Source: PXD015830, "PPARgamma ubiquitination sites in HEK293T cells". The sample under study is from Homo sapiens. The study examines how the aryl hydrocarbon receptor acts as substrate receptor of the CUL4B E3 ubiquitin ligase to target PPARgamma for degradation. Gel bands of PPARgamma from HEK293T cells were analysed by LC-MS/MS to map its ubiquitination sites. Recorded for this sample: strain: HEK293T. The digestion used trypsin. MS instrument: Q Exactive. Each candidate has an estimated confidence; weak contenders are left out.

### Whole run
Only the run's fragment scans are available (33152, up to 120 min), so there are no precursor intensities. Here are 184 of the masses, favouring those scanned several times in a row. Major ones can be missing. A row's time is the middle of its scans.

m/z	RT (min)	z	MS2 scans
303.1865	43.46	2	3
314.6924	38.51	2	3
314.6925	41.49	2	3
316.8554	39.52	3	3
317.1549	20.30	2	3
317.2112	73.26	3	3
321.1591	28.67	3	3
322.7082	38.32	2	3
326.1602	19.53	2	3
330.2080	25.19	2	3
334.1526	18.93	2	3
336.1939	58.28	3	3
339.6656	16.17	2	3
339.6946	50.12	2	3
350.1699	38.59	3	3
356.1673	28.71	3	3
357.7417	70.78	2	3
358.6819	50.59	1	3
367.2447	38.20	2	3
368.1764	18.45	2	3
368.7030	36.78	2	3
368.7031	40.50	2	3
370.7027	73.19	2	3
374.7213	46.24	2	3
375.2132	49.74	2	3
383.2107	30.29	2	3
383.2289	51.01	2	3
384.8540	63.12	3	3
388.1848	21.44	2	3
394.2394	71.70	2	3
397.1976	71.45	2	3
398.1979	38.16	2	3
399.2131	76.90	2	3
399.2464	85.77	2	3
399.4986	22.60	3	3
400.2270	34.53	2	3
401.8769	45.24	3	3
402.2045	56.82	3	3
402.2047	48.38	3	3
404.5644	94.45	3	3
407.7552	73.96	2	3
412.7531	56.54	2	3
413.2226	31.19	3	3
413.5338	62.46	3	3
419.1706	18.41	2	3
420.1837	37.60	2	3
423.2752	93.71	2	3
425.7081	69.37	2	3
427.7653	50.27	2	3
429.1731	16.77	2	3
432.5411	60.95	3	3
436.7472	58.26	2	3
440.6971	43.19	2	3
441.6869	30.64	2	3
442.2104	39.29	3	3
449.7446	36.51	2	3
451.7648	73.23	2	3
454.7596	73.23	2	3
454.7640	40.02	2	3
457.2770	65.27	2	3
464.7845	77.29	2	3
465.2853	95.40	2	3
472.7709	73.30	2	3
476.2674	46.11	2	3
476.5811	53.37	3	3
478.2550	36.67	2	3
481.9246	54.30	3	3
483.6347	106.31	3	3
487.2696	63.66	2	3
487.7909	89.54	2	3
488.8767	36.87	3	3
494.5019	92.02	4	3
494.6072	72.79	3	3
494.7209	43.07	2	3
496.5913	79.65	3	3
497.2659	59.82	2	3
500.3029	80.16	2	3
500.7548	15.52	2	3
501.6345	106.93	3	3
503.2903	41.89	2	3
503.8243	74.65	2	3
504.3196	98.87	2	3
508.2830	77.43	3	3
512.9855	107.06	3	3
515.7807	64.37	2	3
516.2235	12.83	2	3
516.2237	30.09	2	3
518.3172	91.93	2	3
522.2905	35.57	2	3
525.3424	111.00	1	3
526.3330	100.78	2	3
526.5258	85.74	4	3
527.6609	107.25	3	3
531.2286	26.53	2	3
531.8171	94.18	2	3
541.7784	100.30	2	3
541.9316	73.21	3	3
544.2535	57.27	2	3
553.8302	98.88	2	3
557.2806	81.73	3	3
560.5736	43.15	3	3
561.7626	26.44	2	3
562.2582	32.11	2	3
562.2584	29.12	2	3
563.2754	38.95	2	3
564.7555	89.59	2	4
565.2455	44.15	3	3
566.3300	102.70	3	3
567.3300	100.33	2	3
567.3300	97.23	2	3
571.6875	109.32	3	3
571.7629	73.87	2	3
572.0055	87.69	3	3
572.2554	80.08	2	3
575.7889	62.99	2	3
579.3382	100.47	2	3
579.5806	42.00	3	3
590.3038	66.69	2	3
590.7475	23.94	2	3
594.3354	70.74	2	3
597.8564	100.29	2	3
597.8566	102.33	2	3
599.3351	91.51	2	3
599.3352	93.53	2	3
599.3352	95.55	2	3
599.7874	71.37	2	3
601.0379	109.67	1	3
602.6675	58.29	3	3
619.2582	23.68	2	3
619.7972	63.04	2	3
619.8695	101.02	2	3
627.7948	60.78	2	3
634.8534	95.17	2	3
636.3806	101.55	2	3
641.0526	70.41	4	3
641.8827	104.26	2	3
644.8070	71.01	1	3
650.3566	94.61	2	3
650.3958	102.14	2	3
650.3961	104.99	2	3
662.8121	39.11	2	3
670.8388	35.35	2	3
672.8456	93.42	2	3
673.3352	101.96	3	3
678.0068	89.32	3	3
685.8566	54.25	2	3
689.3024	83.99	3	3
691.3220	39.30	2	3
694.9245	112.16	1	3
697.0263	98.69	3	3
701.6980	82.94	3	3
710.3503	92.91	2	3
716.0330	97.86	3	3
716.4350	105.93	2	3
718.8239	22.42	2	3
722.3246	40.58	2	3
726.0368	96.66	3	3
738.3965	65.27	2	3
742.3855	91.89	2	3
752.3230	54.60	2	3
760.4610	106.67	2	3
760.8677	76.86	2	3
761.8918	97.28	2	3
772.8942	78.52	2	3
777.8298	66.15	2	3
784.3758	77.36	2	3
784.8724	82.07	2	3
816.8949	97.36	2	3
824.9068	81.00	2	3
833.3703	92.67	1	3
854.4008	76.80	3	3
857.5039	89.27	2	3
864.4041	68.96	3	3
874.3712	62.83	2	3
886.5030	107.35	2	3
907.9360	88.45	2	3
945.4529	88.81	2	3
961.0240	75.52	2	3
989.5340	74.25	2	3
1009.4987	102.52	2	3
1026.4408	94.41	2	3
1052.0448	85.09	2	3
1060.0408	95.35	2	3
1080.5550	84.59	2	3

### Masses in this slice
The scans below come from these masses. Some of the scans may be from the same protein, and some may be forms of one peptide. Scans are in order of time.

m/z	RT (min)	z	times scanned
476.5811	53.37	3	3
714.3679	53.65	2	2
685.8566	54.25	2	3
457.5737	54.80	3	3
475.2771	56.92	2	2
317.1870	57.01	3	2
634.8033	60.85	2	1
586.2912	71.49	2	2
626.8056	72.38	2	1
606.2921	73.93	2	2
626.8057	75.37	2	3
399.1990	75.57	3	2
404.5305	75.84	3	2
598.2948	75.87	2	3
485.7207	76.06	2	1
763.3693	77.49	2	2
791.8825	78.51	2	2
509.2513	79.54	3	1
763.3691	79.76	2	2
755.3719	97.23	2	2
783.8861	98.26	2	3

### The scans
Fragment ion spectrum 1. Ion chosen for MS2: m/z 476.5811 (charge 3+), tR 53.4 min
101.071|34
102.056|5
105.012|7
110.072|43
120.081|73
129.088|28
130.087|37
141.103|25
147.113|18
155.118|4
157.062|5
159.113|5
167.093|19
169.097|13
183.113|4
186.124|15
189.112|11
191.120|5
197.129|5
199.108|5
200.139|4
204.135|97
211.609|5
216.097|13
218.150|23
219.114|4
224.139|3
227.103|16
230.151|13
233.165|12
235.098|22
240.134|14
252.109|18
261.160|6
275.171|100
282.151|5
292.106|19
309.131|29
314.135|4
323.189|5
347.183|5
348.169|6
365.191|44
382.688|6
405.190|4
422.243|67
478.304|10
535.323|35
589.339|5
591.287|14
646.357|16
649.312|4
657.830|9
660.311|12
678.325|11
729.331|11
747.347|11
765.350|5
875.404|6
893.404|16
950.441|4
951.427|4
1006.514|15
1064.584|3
Assignments: nothing assigned
Top candidate: no reliable match

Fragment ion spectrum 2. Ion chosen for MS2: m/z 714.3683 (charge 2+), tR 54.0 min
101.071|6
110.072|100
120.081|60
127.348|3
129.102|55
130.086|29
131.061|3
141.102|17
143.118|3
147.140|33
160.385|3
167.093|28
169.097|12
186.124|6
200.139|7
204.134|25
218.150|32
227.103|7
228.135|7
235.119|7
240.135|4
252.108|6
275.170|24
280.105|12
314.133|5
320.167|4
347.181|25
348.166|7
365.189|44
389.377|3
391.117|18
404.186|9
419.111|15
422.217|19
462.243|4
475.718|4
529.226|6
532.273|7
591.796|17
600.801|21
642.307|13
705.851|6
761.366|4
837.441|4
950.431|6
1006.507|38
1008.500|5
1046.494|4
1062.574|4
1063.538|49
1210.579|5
Assignments: nothing assigned
Top candidate: no confident match

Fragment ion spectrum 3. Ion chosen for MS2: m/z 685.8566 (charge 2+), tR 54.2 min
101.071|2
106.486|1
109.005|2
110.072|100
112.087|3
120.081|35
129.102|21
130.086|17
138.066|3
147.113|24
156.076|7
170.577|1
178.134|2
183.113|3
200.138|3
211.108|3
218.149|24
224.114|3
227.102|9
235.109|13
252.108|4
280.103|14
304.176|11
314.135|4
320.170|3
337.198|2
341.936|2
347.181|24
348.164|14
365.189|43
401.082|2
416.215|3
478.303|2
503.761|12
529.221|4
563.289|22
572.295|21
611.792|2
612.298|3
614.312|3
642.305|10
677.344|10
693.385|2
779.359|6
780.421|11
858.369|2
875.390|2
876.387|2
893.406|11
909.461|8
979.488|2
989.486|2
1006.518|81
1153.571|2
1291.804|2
Assignments: 110.07 = H immonium, 1006.52 = y9, 365.19 = b3, 120.08 = F immonium, 147.11 = y1, 347.18 = b3-18, 218.15 = y2, 563.29 = y10-18^2, 129.10 = y1-18, 572.30 = y10^2, 130.09 = y1-17, 348.16 = b3-17, 503.76 = b9^2, 893.41 = b8, 780.42 = y7, 642.31 = int. PESSQL, 677.34 = precursor-17^2, 227.10 = int. PE, 909.46 = y8, 529.22 = int. PESSQ, 252.11 = int. NH, 314.14 = int. PES, 211.11 = b2-17, 200.14 = a2, 224.11 = int. NH-28, 416.22 = int. SSQL, 1153.57 = b10, 876.39 = b8-17, 101.07 = Q immonium, 478.30 = y4, 875.39 = b8-18, 989.49 = b9-17, 693.39 = y6, 337.20 = a3
Top candidate: LNHPESSQLFAK - firm
From: Peroxisome proliferator-activated receptor gamma (PPARG, P37231)

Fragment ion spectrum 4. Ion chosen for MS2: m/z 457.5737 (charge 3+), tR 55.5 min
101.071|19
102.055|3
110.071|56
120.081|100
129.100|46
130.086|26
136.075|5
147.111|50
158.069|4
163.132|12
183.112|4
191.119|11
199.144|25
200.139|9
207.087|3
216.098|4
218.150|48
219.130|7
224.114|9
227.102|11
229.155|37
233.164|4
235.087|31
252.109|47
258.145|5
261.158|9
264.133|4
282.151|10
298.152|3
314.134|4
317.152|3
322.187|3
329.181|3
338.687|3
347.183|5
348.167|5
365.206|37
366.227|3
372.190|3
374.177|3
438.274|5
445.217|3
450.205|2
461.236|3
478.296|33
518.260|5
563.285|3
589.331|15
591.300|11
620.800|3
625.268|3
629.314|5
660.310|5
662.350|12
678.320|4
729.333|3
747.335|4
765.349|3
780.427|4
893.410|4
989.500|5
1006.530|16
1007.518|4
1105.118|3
Same neutral mass as scan 3, at another charge. Shared peaks include that scan's b8, y1, y2, y4, y7 and y9.
Assignments: 120.08 = F immonium, 110.07 = H immonium, 147.11 = y1, 218.15 = y2, 252.11 = int. NH, 478.30 = y4, 130.09 = y1-17, 101.07 = Q immonium, 1006.53 = y9, 589.33 = y5-17, 227.10 = int. PE, 591.30 = b5, 224.11 = int. NH-28, 261.16 = int. LF, 200.14 = a2, 348.17 = b3-17, 347.18 = b3-18, 989.50 = y9-17, 660.31 = b6-18, 629.31 = y11^2, 780.43 = y7, 678.32 = b6, 233.16 = int. LF-28, 183.11 = y3^2, 314.13 = int. PES, 893.41 = b8, 216.10 = int. SQ, 747.34 = b7-18, 374.18 = b7-18^2, 620.80 = y11-17^2, 338.69 = y6-17^2, 563.29 = y10-18^2, 329.18 = int. SQL, 765.35 = b7, 445.22 = b4-17, 102.06 = E immonium
Top candidate: LNHPESSQLFAK - firm
From: Peroxisome proliferator-activated receptor gamma (PPARG, P37231)

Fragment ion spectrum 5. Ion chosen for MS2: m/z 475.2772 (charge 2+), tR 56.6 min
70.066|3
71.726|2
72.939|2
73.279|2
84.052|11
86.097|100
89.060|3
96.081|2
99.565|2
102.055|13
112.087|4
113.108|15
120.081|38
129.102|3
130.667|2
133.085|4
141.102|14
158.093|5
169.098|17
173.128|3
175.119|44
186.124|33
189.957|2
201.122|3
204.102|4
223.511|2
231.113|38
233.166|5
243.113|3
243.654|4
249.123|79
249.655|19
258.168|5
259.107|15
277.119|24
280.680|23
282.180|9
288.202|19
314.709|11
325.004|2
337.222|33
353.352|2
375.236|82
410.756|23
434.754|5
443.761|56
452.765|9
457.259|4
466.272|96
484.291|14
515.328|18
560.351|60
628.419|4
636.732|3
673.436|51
Assignments: 86.10 = L/I immonium, 466.27 = precursor-18^2, 375.24 = y3, 249.12 = a2, 560.35 = y4, 673.44 = y5, 175.12 = y1, 120.08 = F immonium, 337.22 = y5^2, 277.12 = b2, 410.76 = y6^2, 280.68 = y4^2, 288.20 = y2, 259.11 = b2-18, 102.06 = a1, 158.09 = y1-17, 112.09 = R-17 immonium, 173.13 = int. SL-28, 201.12 = int. SL
Top candidate: EFLK[+57.0215]SLR - good
From: Peroxisome proliferator-activated receptor gamma (PPARG, P37231) (or a close relative)

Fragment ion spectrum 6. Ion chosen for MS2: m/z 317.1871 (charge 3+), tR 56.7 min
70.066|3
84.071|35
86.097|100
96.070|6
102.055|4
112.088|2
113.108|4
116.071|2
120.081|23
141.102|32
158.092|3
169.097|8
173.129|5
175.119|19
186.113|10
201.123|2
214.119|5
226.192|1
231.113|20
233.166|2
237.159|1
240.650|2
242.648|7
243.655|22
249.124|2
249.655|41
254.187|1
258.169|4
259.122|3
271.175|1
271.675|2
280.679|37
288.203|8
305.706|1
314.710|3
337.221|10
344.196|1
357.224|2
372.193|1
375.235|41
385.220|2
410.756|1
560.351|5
Same neutral mass as scan 5, in a different charge state and at about the same time. Recurring here: that scan's y1, y2, y3, y4, y4^2, y5^2 and y6^2.
Assignments: 86.10 = L/I immonium, 375.24 = y3, 280.68 = y4^2, 120.08 = F immonium, 175.12 = y1, 337.22 = y5^2, 288.20 = y2, 560.35 = y4, 173.13 = int. SL-28, 102.06 = a1, 158.09 = y1-17, 201.12 = int. SL, 249.12 = a2, 112.09 = R-17 immonium, 357.22 = y3-18, 271.68 = y4-18^2, 271.18 = y2-17, 410.76 = y6^2, 372.19 = b3-18
Top candidate: EFLK[+57.0215]SLR - good
From: Peroxisome proliferator-activated receptor gamma (PPARG, P37231) (or a close relative)

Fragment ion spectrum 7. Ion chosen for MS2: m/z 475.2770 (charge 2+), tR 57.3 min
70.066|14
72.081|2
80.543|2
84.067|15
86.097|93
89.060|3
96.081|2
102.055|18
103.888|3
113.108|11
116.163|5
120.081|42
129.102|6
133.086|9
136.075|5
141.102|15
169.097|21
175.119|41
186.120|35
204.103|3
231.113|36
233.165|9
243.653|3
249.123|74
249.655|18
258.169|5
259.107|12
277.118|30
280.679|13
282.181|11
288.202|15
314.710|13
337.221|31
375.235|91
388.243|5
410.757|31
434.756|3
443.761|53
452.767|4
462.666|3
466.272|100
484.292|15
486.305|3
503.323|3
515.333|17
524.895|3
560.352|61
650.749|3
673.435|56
Same neutral mass as scan 6, in a different charge state. Recurring here: scan 6's y1, y2, y3, y4, y4^2, y5^2 and y6^2.
Assignments: 466.27 = precursor-18^2, 86.10 = L/I immonium, 375.24 = y3, 249.12 = a2, 560.35 = y4, 673.44 = y5, 120.08 = F immonium, 175.12 = y1, 337.22 = y5^2, 410.76 = y6^2, 277.12 = b2, 102.06 = a1, 288.20 = y2, 280.68 = y4^2, 259.11 = b2-18
Top candidate: EFLK[+57.0215]SLR - good
From: Peroxisome proliferator-activated receptor gamma (PPARG, P37231) (or a close relative)

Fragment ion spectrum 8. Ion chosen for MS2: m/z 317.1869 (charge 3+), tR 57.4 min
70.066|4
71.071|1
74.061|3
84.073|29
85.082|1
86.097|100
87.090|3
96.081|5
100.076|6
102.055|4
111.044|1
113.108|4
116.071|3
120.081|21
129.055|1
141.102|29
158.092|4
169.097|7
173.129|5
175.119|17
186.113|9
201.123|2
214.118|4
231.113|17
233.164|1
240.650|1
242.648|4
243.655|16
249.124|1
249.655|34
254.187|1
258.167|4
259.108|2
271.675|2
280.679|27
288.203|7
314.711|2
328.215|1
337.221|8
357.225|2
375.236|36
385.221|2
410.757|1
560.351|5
The same neutral mass as scan 7, at another charge and at about the same time. Recurring here: that scan's y1, y2, y3, y4, y4^2, y5^2 and y6^2.
Assignments: 86.10 = L/I immonium, 375.24 = y3, 280.68 = y4^2, 120.08 = F immonium, 175.12 = y1, 337.22 = y5^2, 288.20 = y2, 560.35 = y4, 173.13 = int. SL-28, 158.09 = y1-17, 102.06 = a1, 259.11 = b2-18, 201.12 = int. SL, 271.68 = y4-18^2, 357.23 = y3-18, 249.12 = a2, 328.22 = y5-18^2, 410.76 = y6^2
Top candidate: EFLK[+57.0215]SLR - good
From: Peroxisome proliferator-activated receptor gamma (PPARG, P37231) (or a close relative)

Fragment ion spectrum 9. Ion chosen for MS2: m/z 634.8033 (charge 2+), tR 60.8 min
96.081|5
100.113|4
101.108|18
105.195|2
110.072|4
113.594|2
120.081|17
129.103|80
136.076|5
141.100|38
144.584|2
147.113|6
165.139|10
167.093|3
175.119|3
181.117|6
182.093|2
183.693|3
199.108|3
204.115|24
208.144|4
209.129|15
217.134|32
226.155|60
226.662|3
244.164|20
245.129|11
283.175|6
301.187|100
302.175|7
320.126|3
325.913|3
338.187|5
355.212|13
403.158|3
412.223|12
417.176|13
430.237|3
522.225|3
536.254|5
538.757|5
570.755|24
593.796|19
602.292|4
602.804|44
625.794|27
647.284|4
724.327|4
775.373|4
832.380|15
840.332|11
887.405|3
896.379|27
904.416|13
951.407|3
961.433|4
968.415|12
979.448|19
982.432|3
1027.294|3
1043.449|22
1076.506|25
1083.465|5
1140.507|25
Assignments: nothing assigned
Top candidate: no peptide assigned

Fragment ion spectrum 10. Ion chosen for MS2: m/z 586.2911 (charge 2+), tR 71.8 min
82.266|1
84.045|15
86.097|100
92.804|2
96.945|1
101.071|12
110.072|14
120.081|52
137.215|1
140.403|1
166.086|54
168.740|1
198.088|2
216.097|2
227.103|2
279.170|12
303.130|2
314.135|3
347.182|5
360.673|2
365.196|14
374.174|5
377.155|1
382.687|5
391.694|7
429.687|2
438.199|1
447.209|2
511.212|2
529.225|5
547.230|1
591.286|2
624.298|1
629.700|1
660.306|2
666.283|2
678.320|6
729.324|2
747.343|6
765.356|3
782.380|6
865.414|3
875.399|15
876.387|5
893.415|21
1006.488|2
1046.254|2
Relative to scan 3, the neutral mass is about 199.13 Da lighter. Shared peaks include scan 3's b3 and b8. Shifted by that mass: scan 3's y4 to 279.17 (y2 here).
Assignments: 86.10 = L/I immonium, 166.09 = y1, 120.08 = F immonium, 893.42 = b8, 875.40 = b8-18, 84.05 = E-18 immonium, 365.20 = b3, 110.07 = H immonium, 279.17 = y2, 101.07 = Q immonium, 678.32 = b6, 747.34 = b7-18, 529.23 = int. PESSQ, 347.18 = b3-18, 876.39 = b8-17, 374.17 = b7-18^2, 765.36 = b7, 865.41 = a8, 314.14 = int. PES, 216.10 = int. SQ, 591.29 = b5, 447.21 = b8^2, 660.31 = b6-18, 227.10 = int. PE, 1006.49 = b9, 303.13 = int. SSQ, 198.09 = int. SQ-18, 438.20 = b8-18^2
Top candidate: LNHPESSQLF - firm
From: Peroxisome proliferator-activated receptor gamma (PPARG, P37231)

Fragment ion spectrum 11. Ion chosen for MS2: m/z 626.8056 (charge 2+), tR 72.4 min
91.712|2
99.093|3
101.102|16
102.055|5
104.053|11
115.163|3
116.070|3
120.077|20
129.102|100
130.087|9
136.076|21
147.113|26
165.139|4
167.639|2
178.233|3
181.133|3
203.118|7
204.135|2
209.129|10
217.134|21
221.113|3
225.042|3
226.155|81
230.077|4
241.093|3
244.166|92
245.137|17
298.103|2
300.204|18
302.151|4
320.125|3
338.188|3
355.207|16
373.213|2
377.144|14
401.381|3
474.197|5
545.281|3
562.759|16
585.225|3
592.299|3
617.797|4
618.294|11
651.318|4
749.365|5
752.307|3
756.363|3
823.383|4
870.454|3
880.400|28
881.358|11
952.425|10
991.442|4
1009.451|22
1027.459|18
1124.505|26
Assignments: 129.10 = y1-18, 244.17 = y2, 226.16 = b2, 880.40 = b7, 1124.51 = y9, 147.11 = y1, 1009.45 = b8, 1027.46 = y8, 562.76 = y9^2, 377.14 = int. FGD[+57.0215], 104.05 = M immonium, 618.29 = precursor-17^2, 209.13 = b2-17, 130.09 = y1-17, 749.37 = b6, 474.20 = int. PFGD[+57.0215], 102.06 = E immonium, 617.80 = precursor-18^2, 302.15 = int. PFG, 991.44 = b8-18, 230.08 = int. GD[+57.0215], 651.32 = y5, 752.31 = int. PFGD[+57.0215]FM, 320.13 = int. D[+57.0215]F, 373.21 = y3
Top candidate: KPFGD[+57.0215]FMEPK - fair
From: Peroxisome proliferator-activated receptor gamma (PPARG, P37231), if the peptide is right

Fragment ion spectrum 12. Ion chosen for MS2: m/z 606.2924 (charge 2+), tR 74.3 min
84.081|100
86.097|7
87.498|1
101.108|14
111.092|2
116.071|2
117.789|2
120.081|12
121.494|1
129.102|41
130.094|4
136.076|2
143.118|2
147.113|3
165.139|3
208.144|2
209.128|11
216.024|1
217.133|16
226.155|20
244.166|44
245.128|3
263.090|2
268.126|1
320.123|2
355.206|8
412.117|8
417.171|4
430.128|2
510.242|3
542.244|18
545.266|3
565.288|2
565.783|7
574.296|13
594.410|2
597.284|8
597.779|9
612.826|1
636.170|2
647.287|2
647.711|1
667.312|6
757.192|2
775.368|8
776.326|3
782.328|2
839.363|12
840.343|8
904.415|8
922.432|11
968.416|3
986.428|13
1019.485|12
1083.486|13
Assignments: 84.08 = K-17 immonium, 244.17 = y2, 129.10 = y1-18, 226.16 = b2, 542.24 = y9^2, 217.13 = int. PF-28, 101.11 = a1, 574.30 = precursor-64^2, 986.43 = y8, 1083.49 = y9, 120.08 = F immonium, 1019.49 = y9-64, 922.43 = y8-64, 209.13 = b2-17, 597.78 = precursor-17^2, 597.28 = precursor-18^2, 904.42 = b8-64, 775.37 = y7-64, 667.31 = y5, 510.24 = y9-64^2, 147.11 = y1, 968.42 = b8, 245.13 = int. PF, 320.12 = int. FGD, 208.14 = b2-18
Top candidate: KPFGDFM[+15.9949]EPK - firm
From: Peroxisome proliferator-activated receptor gamma (PPARG, P37231)

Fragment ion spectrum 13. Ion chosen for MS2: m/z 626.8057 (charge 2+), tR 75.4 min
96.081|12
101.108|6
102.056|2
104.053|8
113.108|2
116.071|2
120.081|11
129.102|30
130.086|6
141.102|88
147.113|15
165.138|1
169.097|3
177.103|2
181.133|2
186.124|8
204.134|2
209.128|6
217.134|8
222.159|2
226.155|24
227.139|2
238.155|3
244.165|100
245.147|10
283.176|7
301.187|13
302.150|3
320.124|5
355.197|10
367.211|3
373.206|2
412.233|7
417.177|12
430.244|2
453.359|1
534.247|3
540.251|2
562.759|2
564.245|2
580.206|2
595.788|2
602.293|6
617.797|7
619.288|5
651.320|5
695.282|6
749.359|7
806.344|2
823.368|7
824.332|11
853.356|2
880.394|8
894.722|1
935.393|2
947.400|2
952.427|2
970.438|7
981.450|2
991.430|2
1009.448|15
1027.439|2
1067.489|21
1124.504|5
Compared with scan 12, this peptide measures about 41.03 Da heavier. Recurring here: that scan's y1 and y2. Moved by the same mass: that scan's b8 to 1009.45.
Assignments: 244.17 = y2, 129.10 = y1-18, 226.16 = y2-18, 1067.49 = y9, 147.11 = y1, 1009.45 = b8, 417.18 = int. PFGD, 120.08 = F immonium, 355.20 = y3-18, 104.05 = M immonium, 880.39 = b7, 617.80 = precursor-18^2, 823.37 = y7, 749.36 = b6, 970.44 = y8, 412.23 = b3-18, 283.18 = b2, 602.29 = b5, 130.09 = y1-17, 695.28 = int. PFGDFM, 101.11 = K immonium, 320.12 = int. FGD, 651.32 = y5, 302.15 = int. PFG, 534.25 = y9^2, 102.06 = E immonium, 227.14 = y2-17, 430.24 = b3, 564.25 = int. PFGDF, 991.43 = b8-18, 981.45 = a8, 952.43 = y8-18, 806.34 = y7-17, 373.21 = y3
Top candidate: K[+57.0215]PFGDFMEPK - fair
From: Peroxisome proliferator-activated receptor gamma (PPARG, P37231), if the peptide is right

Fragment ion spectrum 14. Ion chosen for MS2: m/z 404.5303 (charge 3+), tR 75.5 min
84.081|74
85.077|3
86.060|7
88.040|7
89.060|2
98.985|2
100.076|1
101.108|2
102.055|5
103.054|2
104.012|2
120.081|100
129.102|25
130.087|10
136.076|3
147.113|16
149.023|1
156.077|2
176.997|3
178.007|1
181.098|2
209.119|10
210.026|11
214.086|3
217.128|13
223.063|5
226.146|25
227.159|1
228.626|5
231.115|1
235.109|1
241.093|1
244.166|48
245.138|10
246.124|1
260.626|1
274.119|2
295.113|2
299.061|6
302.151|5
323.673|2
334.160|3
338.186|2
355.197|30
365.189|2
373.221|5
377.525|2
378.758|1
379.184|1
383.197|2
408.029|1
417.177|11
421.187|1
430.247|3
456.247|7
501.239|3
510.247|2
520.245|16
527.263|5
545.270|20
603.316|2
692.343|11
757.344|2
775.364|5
Assignments: 120.08 = F immonium, 84.08 = K-17 immonium, 244.17 = y2, 355.20 = y3-18, 129.10 = y1-18, 545.27 = b5, 520.25 = y4, 147.11 = y1, 417.18 = int. PFGD, 692.34 = b6, 130.09 = y1-17, 456.25 = y4-64, 88.04 = D immonium, 373.22 = b3, 527.26 = b5-18, 102.06 = E immonium, 302.15 = int. PFG, 775.36 = y7-64, 228.63 = y4-64^2, 430.25 = b4, 334.16 = y5^2, 383.20 = precursor-64^3, 295.11 = int. FM[+15.9949], 603.32 = y5-64, 101.11 = a1, 260.63 = y4^2
Top candidate: KPFGDFM[+15.9949]EPK - firm
From: Peroxisome proliferator-activated receptor gamma (PPARG, P37231)

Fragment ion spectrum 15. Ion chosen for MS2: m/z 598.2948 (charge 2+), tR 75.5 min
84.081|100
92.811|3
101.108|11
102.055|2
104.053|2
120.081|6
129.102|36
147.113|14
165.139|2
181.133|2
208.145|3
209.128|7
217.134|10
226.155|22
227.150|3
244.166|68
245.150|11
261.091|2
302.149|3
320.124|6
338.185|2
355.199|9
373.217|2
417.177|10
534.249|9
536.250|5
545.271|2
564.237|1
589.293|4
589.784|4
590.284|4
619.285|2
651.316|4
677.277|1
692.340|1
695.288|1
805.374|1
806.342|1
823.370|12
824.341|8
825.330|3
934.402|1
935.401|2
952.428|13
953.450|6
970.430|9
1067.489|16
Compared with scan 14, this peptide measures about 15.99 Da lighter. The peaks in common include scan 14's b5, b6, y1 and y2.
Assignments: 84.08 = K-17 immonium, 244.17 = y2, 129.10 = y1-18, 226.16 = b2, 1067.49 = y9, 147.11 = y1, 952.43 = b8, 101.11 = a1, 417.18 = int. PFGD, 970.43 = y8, 534.25 = y9^2, 355.20 = y3-18, 209.13 = b2-17, 120.08 = F immonium, 320.12 = int. FGD, 651.32 = y5, 589.29 = precursor-18^2, 590.28 = precursor-17^2 isotope, 589.78 = precursor-17^2, 302.15 = int. PFG, 208.15 = b2-18, 102.06 = E immonium, 104.05 = M immonium, 545.27 = b5, 935.40 = b8-17, 261.09 = int. ME, 692.34 = b6, 934.40 = b8-18, 695.29 = int. PFGDFM, 805.37 = b7-18
Top candidate: KPFGDFMEPK - firm
From: Peroxisome proliferator-activated receptor gamma (PPARG, P37231)

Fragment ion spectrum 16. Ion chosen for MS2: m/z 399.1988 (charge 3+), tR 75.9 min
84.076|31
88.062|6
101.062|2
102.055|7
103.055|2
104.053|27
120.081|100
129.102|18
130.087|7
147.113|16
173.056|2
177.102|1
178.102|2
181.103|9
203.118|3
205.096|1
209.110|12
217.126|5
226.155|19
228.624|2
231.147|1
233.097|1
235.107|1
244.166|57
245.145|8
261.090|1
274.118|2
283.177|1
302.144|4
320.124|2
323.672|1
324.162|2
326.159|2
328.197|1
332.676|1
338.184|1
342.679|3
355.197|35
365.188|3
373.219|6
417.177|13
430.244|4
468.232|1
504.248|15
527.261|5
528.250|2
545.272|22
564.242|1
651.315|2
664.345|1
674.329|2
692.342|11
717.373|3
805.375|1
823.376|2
Same neutral mass as scan 15, in a different charge state and at about the same time. Shared peaks include that scan's b2, b5, b6, y1, y2 and y5.
Assignments: 120.08 = F immonium, 244.17 = y2, 355.20 = y3-18, 104.05 = M immonium, 545.27 = b5, 226.16 = b2, 129.10 = y1-18, 147.11 = y1, 504.25 = y4, 417.18 = int. PFGD, 692.34 = b6, 130.09 = y1-17, 102.06 = E immonium, 373.22 = b3, 527.26 = b5-18, 430.24 = b4, 823.38 = b7, 326.16 = y5^2, 320.12 = int. FGD, 178.10 = y3-18^2, 674.33 = b6-18, 528.25 = b5-17, 651.32 = y5, 173.06 = int. GD, 177.10 = int. FG-28, 205.10 = int. FG, 261.09 = int. ME, 805.38 = b7-18, 233.10 = int. ME-28, 664.35 = a6, 564.24 = int. PFGDF
Top candidate: KPFGDFMEPK - firm
From: Peroxisome proliferator-activated receptor gamma (PPARG, P37231)

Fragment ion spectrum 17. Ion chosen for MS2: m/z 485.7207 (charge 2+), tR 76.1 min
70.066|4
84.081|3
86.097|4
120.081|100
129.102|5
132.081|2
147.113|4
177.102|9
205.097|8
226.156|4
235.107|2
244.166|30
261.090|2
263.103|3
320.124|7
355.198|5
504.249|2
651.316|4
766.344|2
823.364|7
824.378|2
Relative to scan 16, this peptide measures about 225.15 Da lighter. The peaks in common include that scan's y1, y2, y4 and y5. Shifted by that mass: that scan's b4 to 205.10 (b2 here), b5 to 320.12 (b3 here).
Assignments: 120.08 = F immonium, 244.17 = y2, 177.10 = a2, 205.10 = b2, 823.36 = y7, 320.12 = b3, 129.10 = y1-18, 355.20 = y3-18, 226.16 = y2-18, 147.11 = y1, 70.07 = P immonium, 651.32 = y5, 84.08 = K-17 immonium, 263.10 = int. DF, 261.09 = int. ME, 766.34 = y6, 504.25 = y4, 235.11 = int. DF-28
Top candidate: FGDFMEPK - firm
From: Peroxisome proliferator-activated receptor gamma (PPARG, P37231)

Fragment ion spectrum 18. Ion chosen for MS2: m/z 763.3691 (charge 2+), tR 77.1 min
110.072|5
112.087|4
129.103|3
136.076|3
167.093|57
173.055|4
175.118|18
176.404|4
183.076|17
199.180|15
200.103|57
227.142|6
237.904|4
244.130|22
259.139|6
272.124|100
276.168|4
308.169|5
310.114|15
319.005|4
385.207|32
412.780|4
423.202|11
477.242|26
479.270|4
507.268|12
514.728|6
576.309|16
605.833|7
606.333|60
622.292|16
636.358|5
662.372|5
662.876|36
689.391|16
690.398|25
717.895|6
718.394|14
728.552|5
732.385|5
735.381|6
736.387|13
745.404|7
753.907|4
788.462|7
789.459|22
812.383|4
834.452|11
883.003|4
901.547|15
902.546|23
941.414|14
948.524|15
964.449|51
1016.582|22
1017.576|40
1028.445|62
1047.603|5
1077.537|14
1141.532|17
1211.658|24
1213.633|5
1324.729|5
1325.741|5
Assignments: 272.12 = b3, 1028.45 = y9, 964.45 = y9-64, 385.21 = b4, 244.13 = a3, 175.12 = y1, 1141.53 = y10, 941.41 = y8, 1077.54 = y10-64, 423.20 = y3, 259.14 = y2-17, 514.73 = y9^2, 173.06 = b2, 276.17 = y2, 112.09 = R-17 immonium
Top candidate: DGVLISEGQGFM[+15.9949]TR - firm
From: Peroxisome proliferator-activated receptor gamma (PPARG, P37231)

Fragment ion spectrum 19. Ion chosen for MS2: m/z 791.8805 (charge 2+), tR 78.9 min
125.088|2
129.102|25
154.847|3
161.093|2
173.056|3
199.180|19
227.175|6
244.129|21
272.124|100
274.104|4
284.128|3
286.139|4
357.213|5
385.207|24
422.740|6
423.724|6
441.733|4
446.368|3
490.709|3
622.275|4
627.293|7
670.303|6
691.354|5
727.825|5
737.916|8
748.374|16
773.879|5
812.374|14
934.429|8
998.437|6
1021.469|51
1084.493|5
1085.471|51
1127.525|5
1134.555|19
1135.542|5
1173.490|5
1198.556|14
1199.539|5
Relative to scan 18, the neutral mass is about 57.02 Da heavier. The peaks in common include that scan's b2, b3 and b4. Shifted by that mass: scan 18's y8 to 998.44, y9 to 1085.47, y10 to 1198.56.
Assignments: 272.12 = b3, 1085.47 = y9, 1021.47 = y9-64, 385.21 = b4, 244.13 = a3, 1134.56 = y10-64, 199.18 = int. LI-28, 748.37 = y7-64, 812.37 = y7, 1198.56 = y10, 627.29 = y5, 998.44 = y8, 227.18 = int. LI, 357.21 = a4, 691.35 = y6-64, 274.10 = int. SE[+57.0215], 173.06 = b2
Top candidate: DGVLISE[+57.0215]GQGFM[+15.9949]TR - fair
From: Peroxisome proliferator-activated receptor gamma (PPARG, P37231), if the peptide is right

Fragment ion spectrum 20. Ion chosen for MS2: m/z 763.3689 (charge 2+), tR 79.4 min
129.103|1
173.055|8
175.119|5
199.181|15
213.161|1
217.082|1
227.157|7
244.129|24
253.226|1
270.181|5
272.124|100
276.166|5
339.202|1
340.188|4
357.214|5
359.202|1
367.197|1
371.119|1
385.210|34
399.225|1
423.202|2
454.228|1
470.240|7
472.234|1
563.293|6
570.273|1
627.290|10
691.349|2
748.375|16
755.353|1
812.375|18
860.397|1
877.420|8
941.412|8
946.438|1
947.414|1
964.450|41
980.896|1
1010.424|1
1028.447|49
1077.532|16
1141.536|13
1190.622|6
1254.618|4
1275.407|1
The same precursor as scan 18, but 2 min later. The peaks in common include scan 18's b3, b4, y1, y2, y3, y8, y9 and y10.
Assignments: 272.12 = b3, 1028.45 = y9, 964.45 = y9-64, 385.21 = b4, 244.13 = a3, 812.38 = y7, 1077.53 = y10-64, 748.38 = y7-64, 1141.54 = y10, 627.29 = y5, 941.41 = y8, 877.42 = y8-64, 173.06 = b2, 563.29 = y5-64, 1190.62 = y11-64, 276.17 = y2, 270.18 = int. GVL, 357.21 = a4, 175.12 = y1, 1254.62 = y11, 423.20 = y3, 691.35 = y6-64, 570.27 = y4, 217.08 = int. SE, 1010.42 = y9-18, 213.16 = int. VL, 359.20 = y3-64, 367.20 = b4-18, 755.35 = y6
Top candidate: DGVLISEGQGFM[+15.9949]TR - firm
From: Peroxisome proliferator-activated receptor gamma (PPARG, P37231)

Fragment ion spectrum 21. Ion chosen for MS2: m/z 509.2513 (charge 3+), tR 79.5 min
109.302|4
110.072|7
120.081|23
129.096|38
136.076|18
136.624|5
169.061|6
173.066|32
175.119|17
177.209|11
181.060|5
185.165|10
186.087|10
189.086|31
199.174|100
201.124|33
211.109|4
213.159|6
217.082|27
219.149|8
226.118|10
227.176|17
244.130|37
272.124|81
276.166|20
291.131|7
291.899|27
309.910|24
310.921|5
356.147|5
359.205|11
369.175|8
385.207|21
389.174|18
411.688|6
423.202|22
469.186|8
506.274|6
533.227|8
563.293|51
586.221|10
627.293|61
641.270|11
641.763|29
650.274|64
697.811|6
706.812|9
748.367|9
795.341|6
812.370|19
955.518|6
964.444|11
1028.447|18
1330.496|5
Same neutral mass as scan 18, at another charge, but 2 min later. The peaks in common include scan 18's b3, b4, y1, y2, y3 and y9.
Assignments: 272.12 = b3, 627.29 = y5, 563.29 = y5-64, 244.13 = a3, 120.08 = F immonium, 423.20 = y3, 385.21 = b4, 276.17 = y2, 812.37 = y7, 1028.45 = y9, 175.12 = y1, 964.44 = y9-64, 359.21 = y3-64, 369.18 = y6-18^2, 506.27 = y4-64, 795.34 = y7-17
Top candidate: DGVLISEGQGFM[+15.9949]TR - firm
From: Peroxisome proliferator-activated receptor gamma (PPARG, P37231)

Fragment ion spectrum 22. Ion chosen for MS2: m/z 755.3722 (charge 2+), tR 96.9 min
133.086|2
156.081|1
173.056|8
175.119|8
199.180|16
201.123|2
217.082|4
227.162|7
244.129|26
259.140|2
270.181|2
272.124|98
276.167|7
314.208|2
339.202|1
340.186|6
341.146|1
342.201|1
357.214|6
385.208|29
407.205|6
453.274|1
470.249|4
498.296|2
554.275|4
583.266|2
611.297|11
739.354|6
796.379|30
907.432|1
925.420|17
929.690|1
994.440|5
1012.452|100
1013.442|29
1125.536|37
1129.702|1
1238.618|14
Against scan 20, the neutral mass is about 15.99 Da lighter. Recurring here: scan 20's b2, b3, b4, y1 and y2. Shifted by that mass: that scan's y3 to 407.21, y4 to 554.28, y5 to 611.30, y6 to 739.35, y7 to 796.38.
Assignments: 1012.45 = y9, 272.12 = b3, 1125.54 = y10, 796.38 = y7, 385.21 = b4, 244.13 = a3, 925.42 = y8, 1238.62 = y11, 611.30 = y5, 173.06 = b2, 175.12 = y1, 276.17 = y2, 357.21 = a4, 407.21 = y3, 739.35 = y6, 994.44 = y9-18, 217.08 = int. SE, 554.28 = y4, 498.30 = b5, 270.18 = int. GVL, 314.21 = int. LIS, 201.12 = int. IS, 259.14 = y2-17
Top candidate: DGVLISEGQGFMTR - firm
From: Peroxisome proliferator-activated receptor gamma (PPARG, P37231)

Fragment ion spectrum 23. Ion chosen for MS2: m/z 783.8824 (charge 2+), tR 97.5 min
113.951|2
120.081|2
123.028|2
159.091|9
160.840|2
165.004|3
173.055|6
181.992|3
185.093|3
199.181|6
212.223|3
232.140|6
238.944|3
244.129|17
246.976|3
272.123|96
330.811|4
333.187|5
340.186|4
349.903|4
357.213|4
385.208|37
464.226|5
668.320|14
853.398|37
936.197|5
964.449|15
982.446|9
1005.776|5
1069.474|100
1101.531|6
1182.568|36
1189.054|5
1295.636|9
Assignments: nothing assigned
Top candidate: unknown

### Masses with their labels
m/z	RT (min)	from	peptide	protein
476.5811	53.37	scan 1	unknown	-
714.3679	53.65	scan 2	unknown	-
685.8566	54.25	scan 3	LNHPESSQLFAK	PPARG
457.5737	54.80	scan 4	LNHPESSQLFAK	PPARG
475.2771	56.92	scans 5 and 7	EFLK[+57.0215]SLR	PPARG (or a close relative)
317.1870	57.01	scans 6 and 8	EFLK[+57.0215]SLR	PPARG (or a close relative)
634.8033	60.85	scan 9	unknown	-
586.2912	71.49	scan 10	LNHPESSQLF	PPARG
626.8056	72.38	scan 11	KPFGD[+57.0215]FMEPK (uncertain)	PPARG, if the peptide is right
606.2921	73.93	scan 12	KPFGDFM[+15.9949]EPK	PPARG
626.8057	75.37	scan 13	K[+57.0215]PFGDFMEPK (uncertain)	PPARG, if the peptide is right
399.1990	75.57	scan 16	KPFGDFMEPK	PPARG
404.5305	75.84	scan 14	KPFGDFM[+15.9949]EPK	PPARG
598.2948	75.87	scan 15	KPFGDFMEPK	PPARG
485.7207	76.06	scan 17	FGDFMEPK	PPARG
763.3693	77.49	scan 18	DGVLISEGQGFM[+15.9949]TR	PPARG
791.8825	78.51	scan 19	DGVLISE[+57.0215]GQGFM[+15.9949]TR (uncertain)	PPARG, if the peptide is right
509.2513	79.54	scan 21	DGVLISEGQGFM[+15.9949]TR	PPARG
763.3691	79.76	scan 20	DGVLISEGQGFM[+15.9949]TR	PPARG
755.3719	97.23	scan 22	DGVLISEGQGFMTR	PPARG
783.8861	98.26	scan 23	unknown	-

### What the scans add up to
- Scans 3, 4, 5, 6, 7, 8, 10, 12, 14, 15, 16, 17, 18, 20, 21 and 22: 6 peptides of Peroxisome proliferator-activated receptor gamma (PPARG, P37231). These scans cover residues 365-395 and 451-462 of its 505 residues. 1 of the peptides could also come from a close relative. Scans 11, 13 and 19 may belong here too.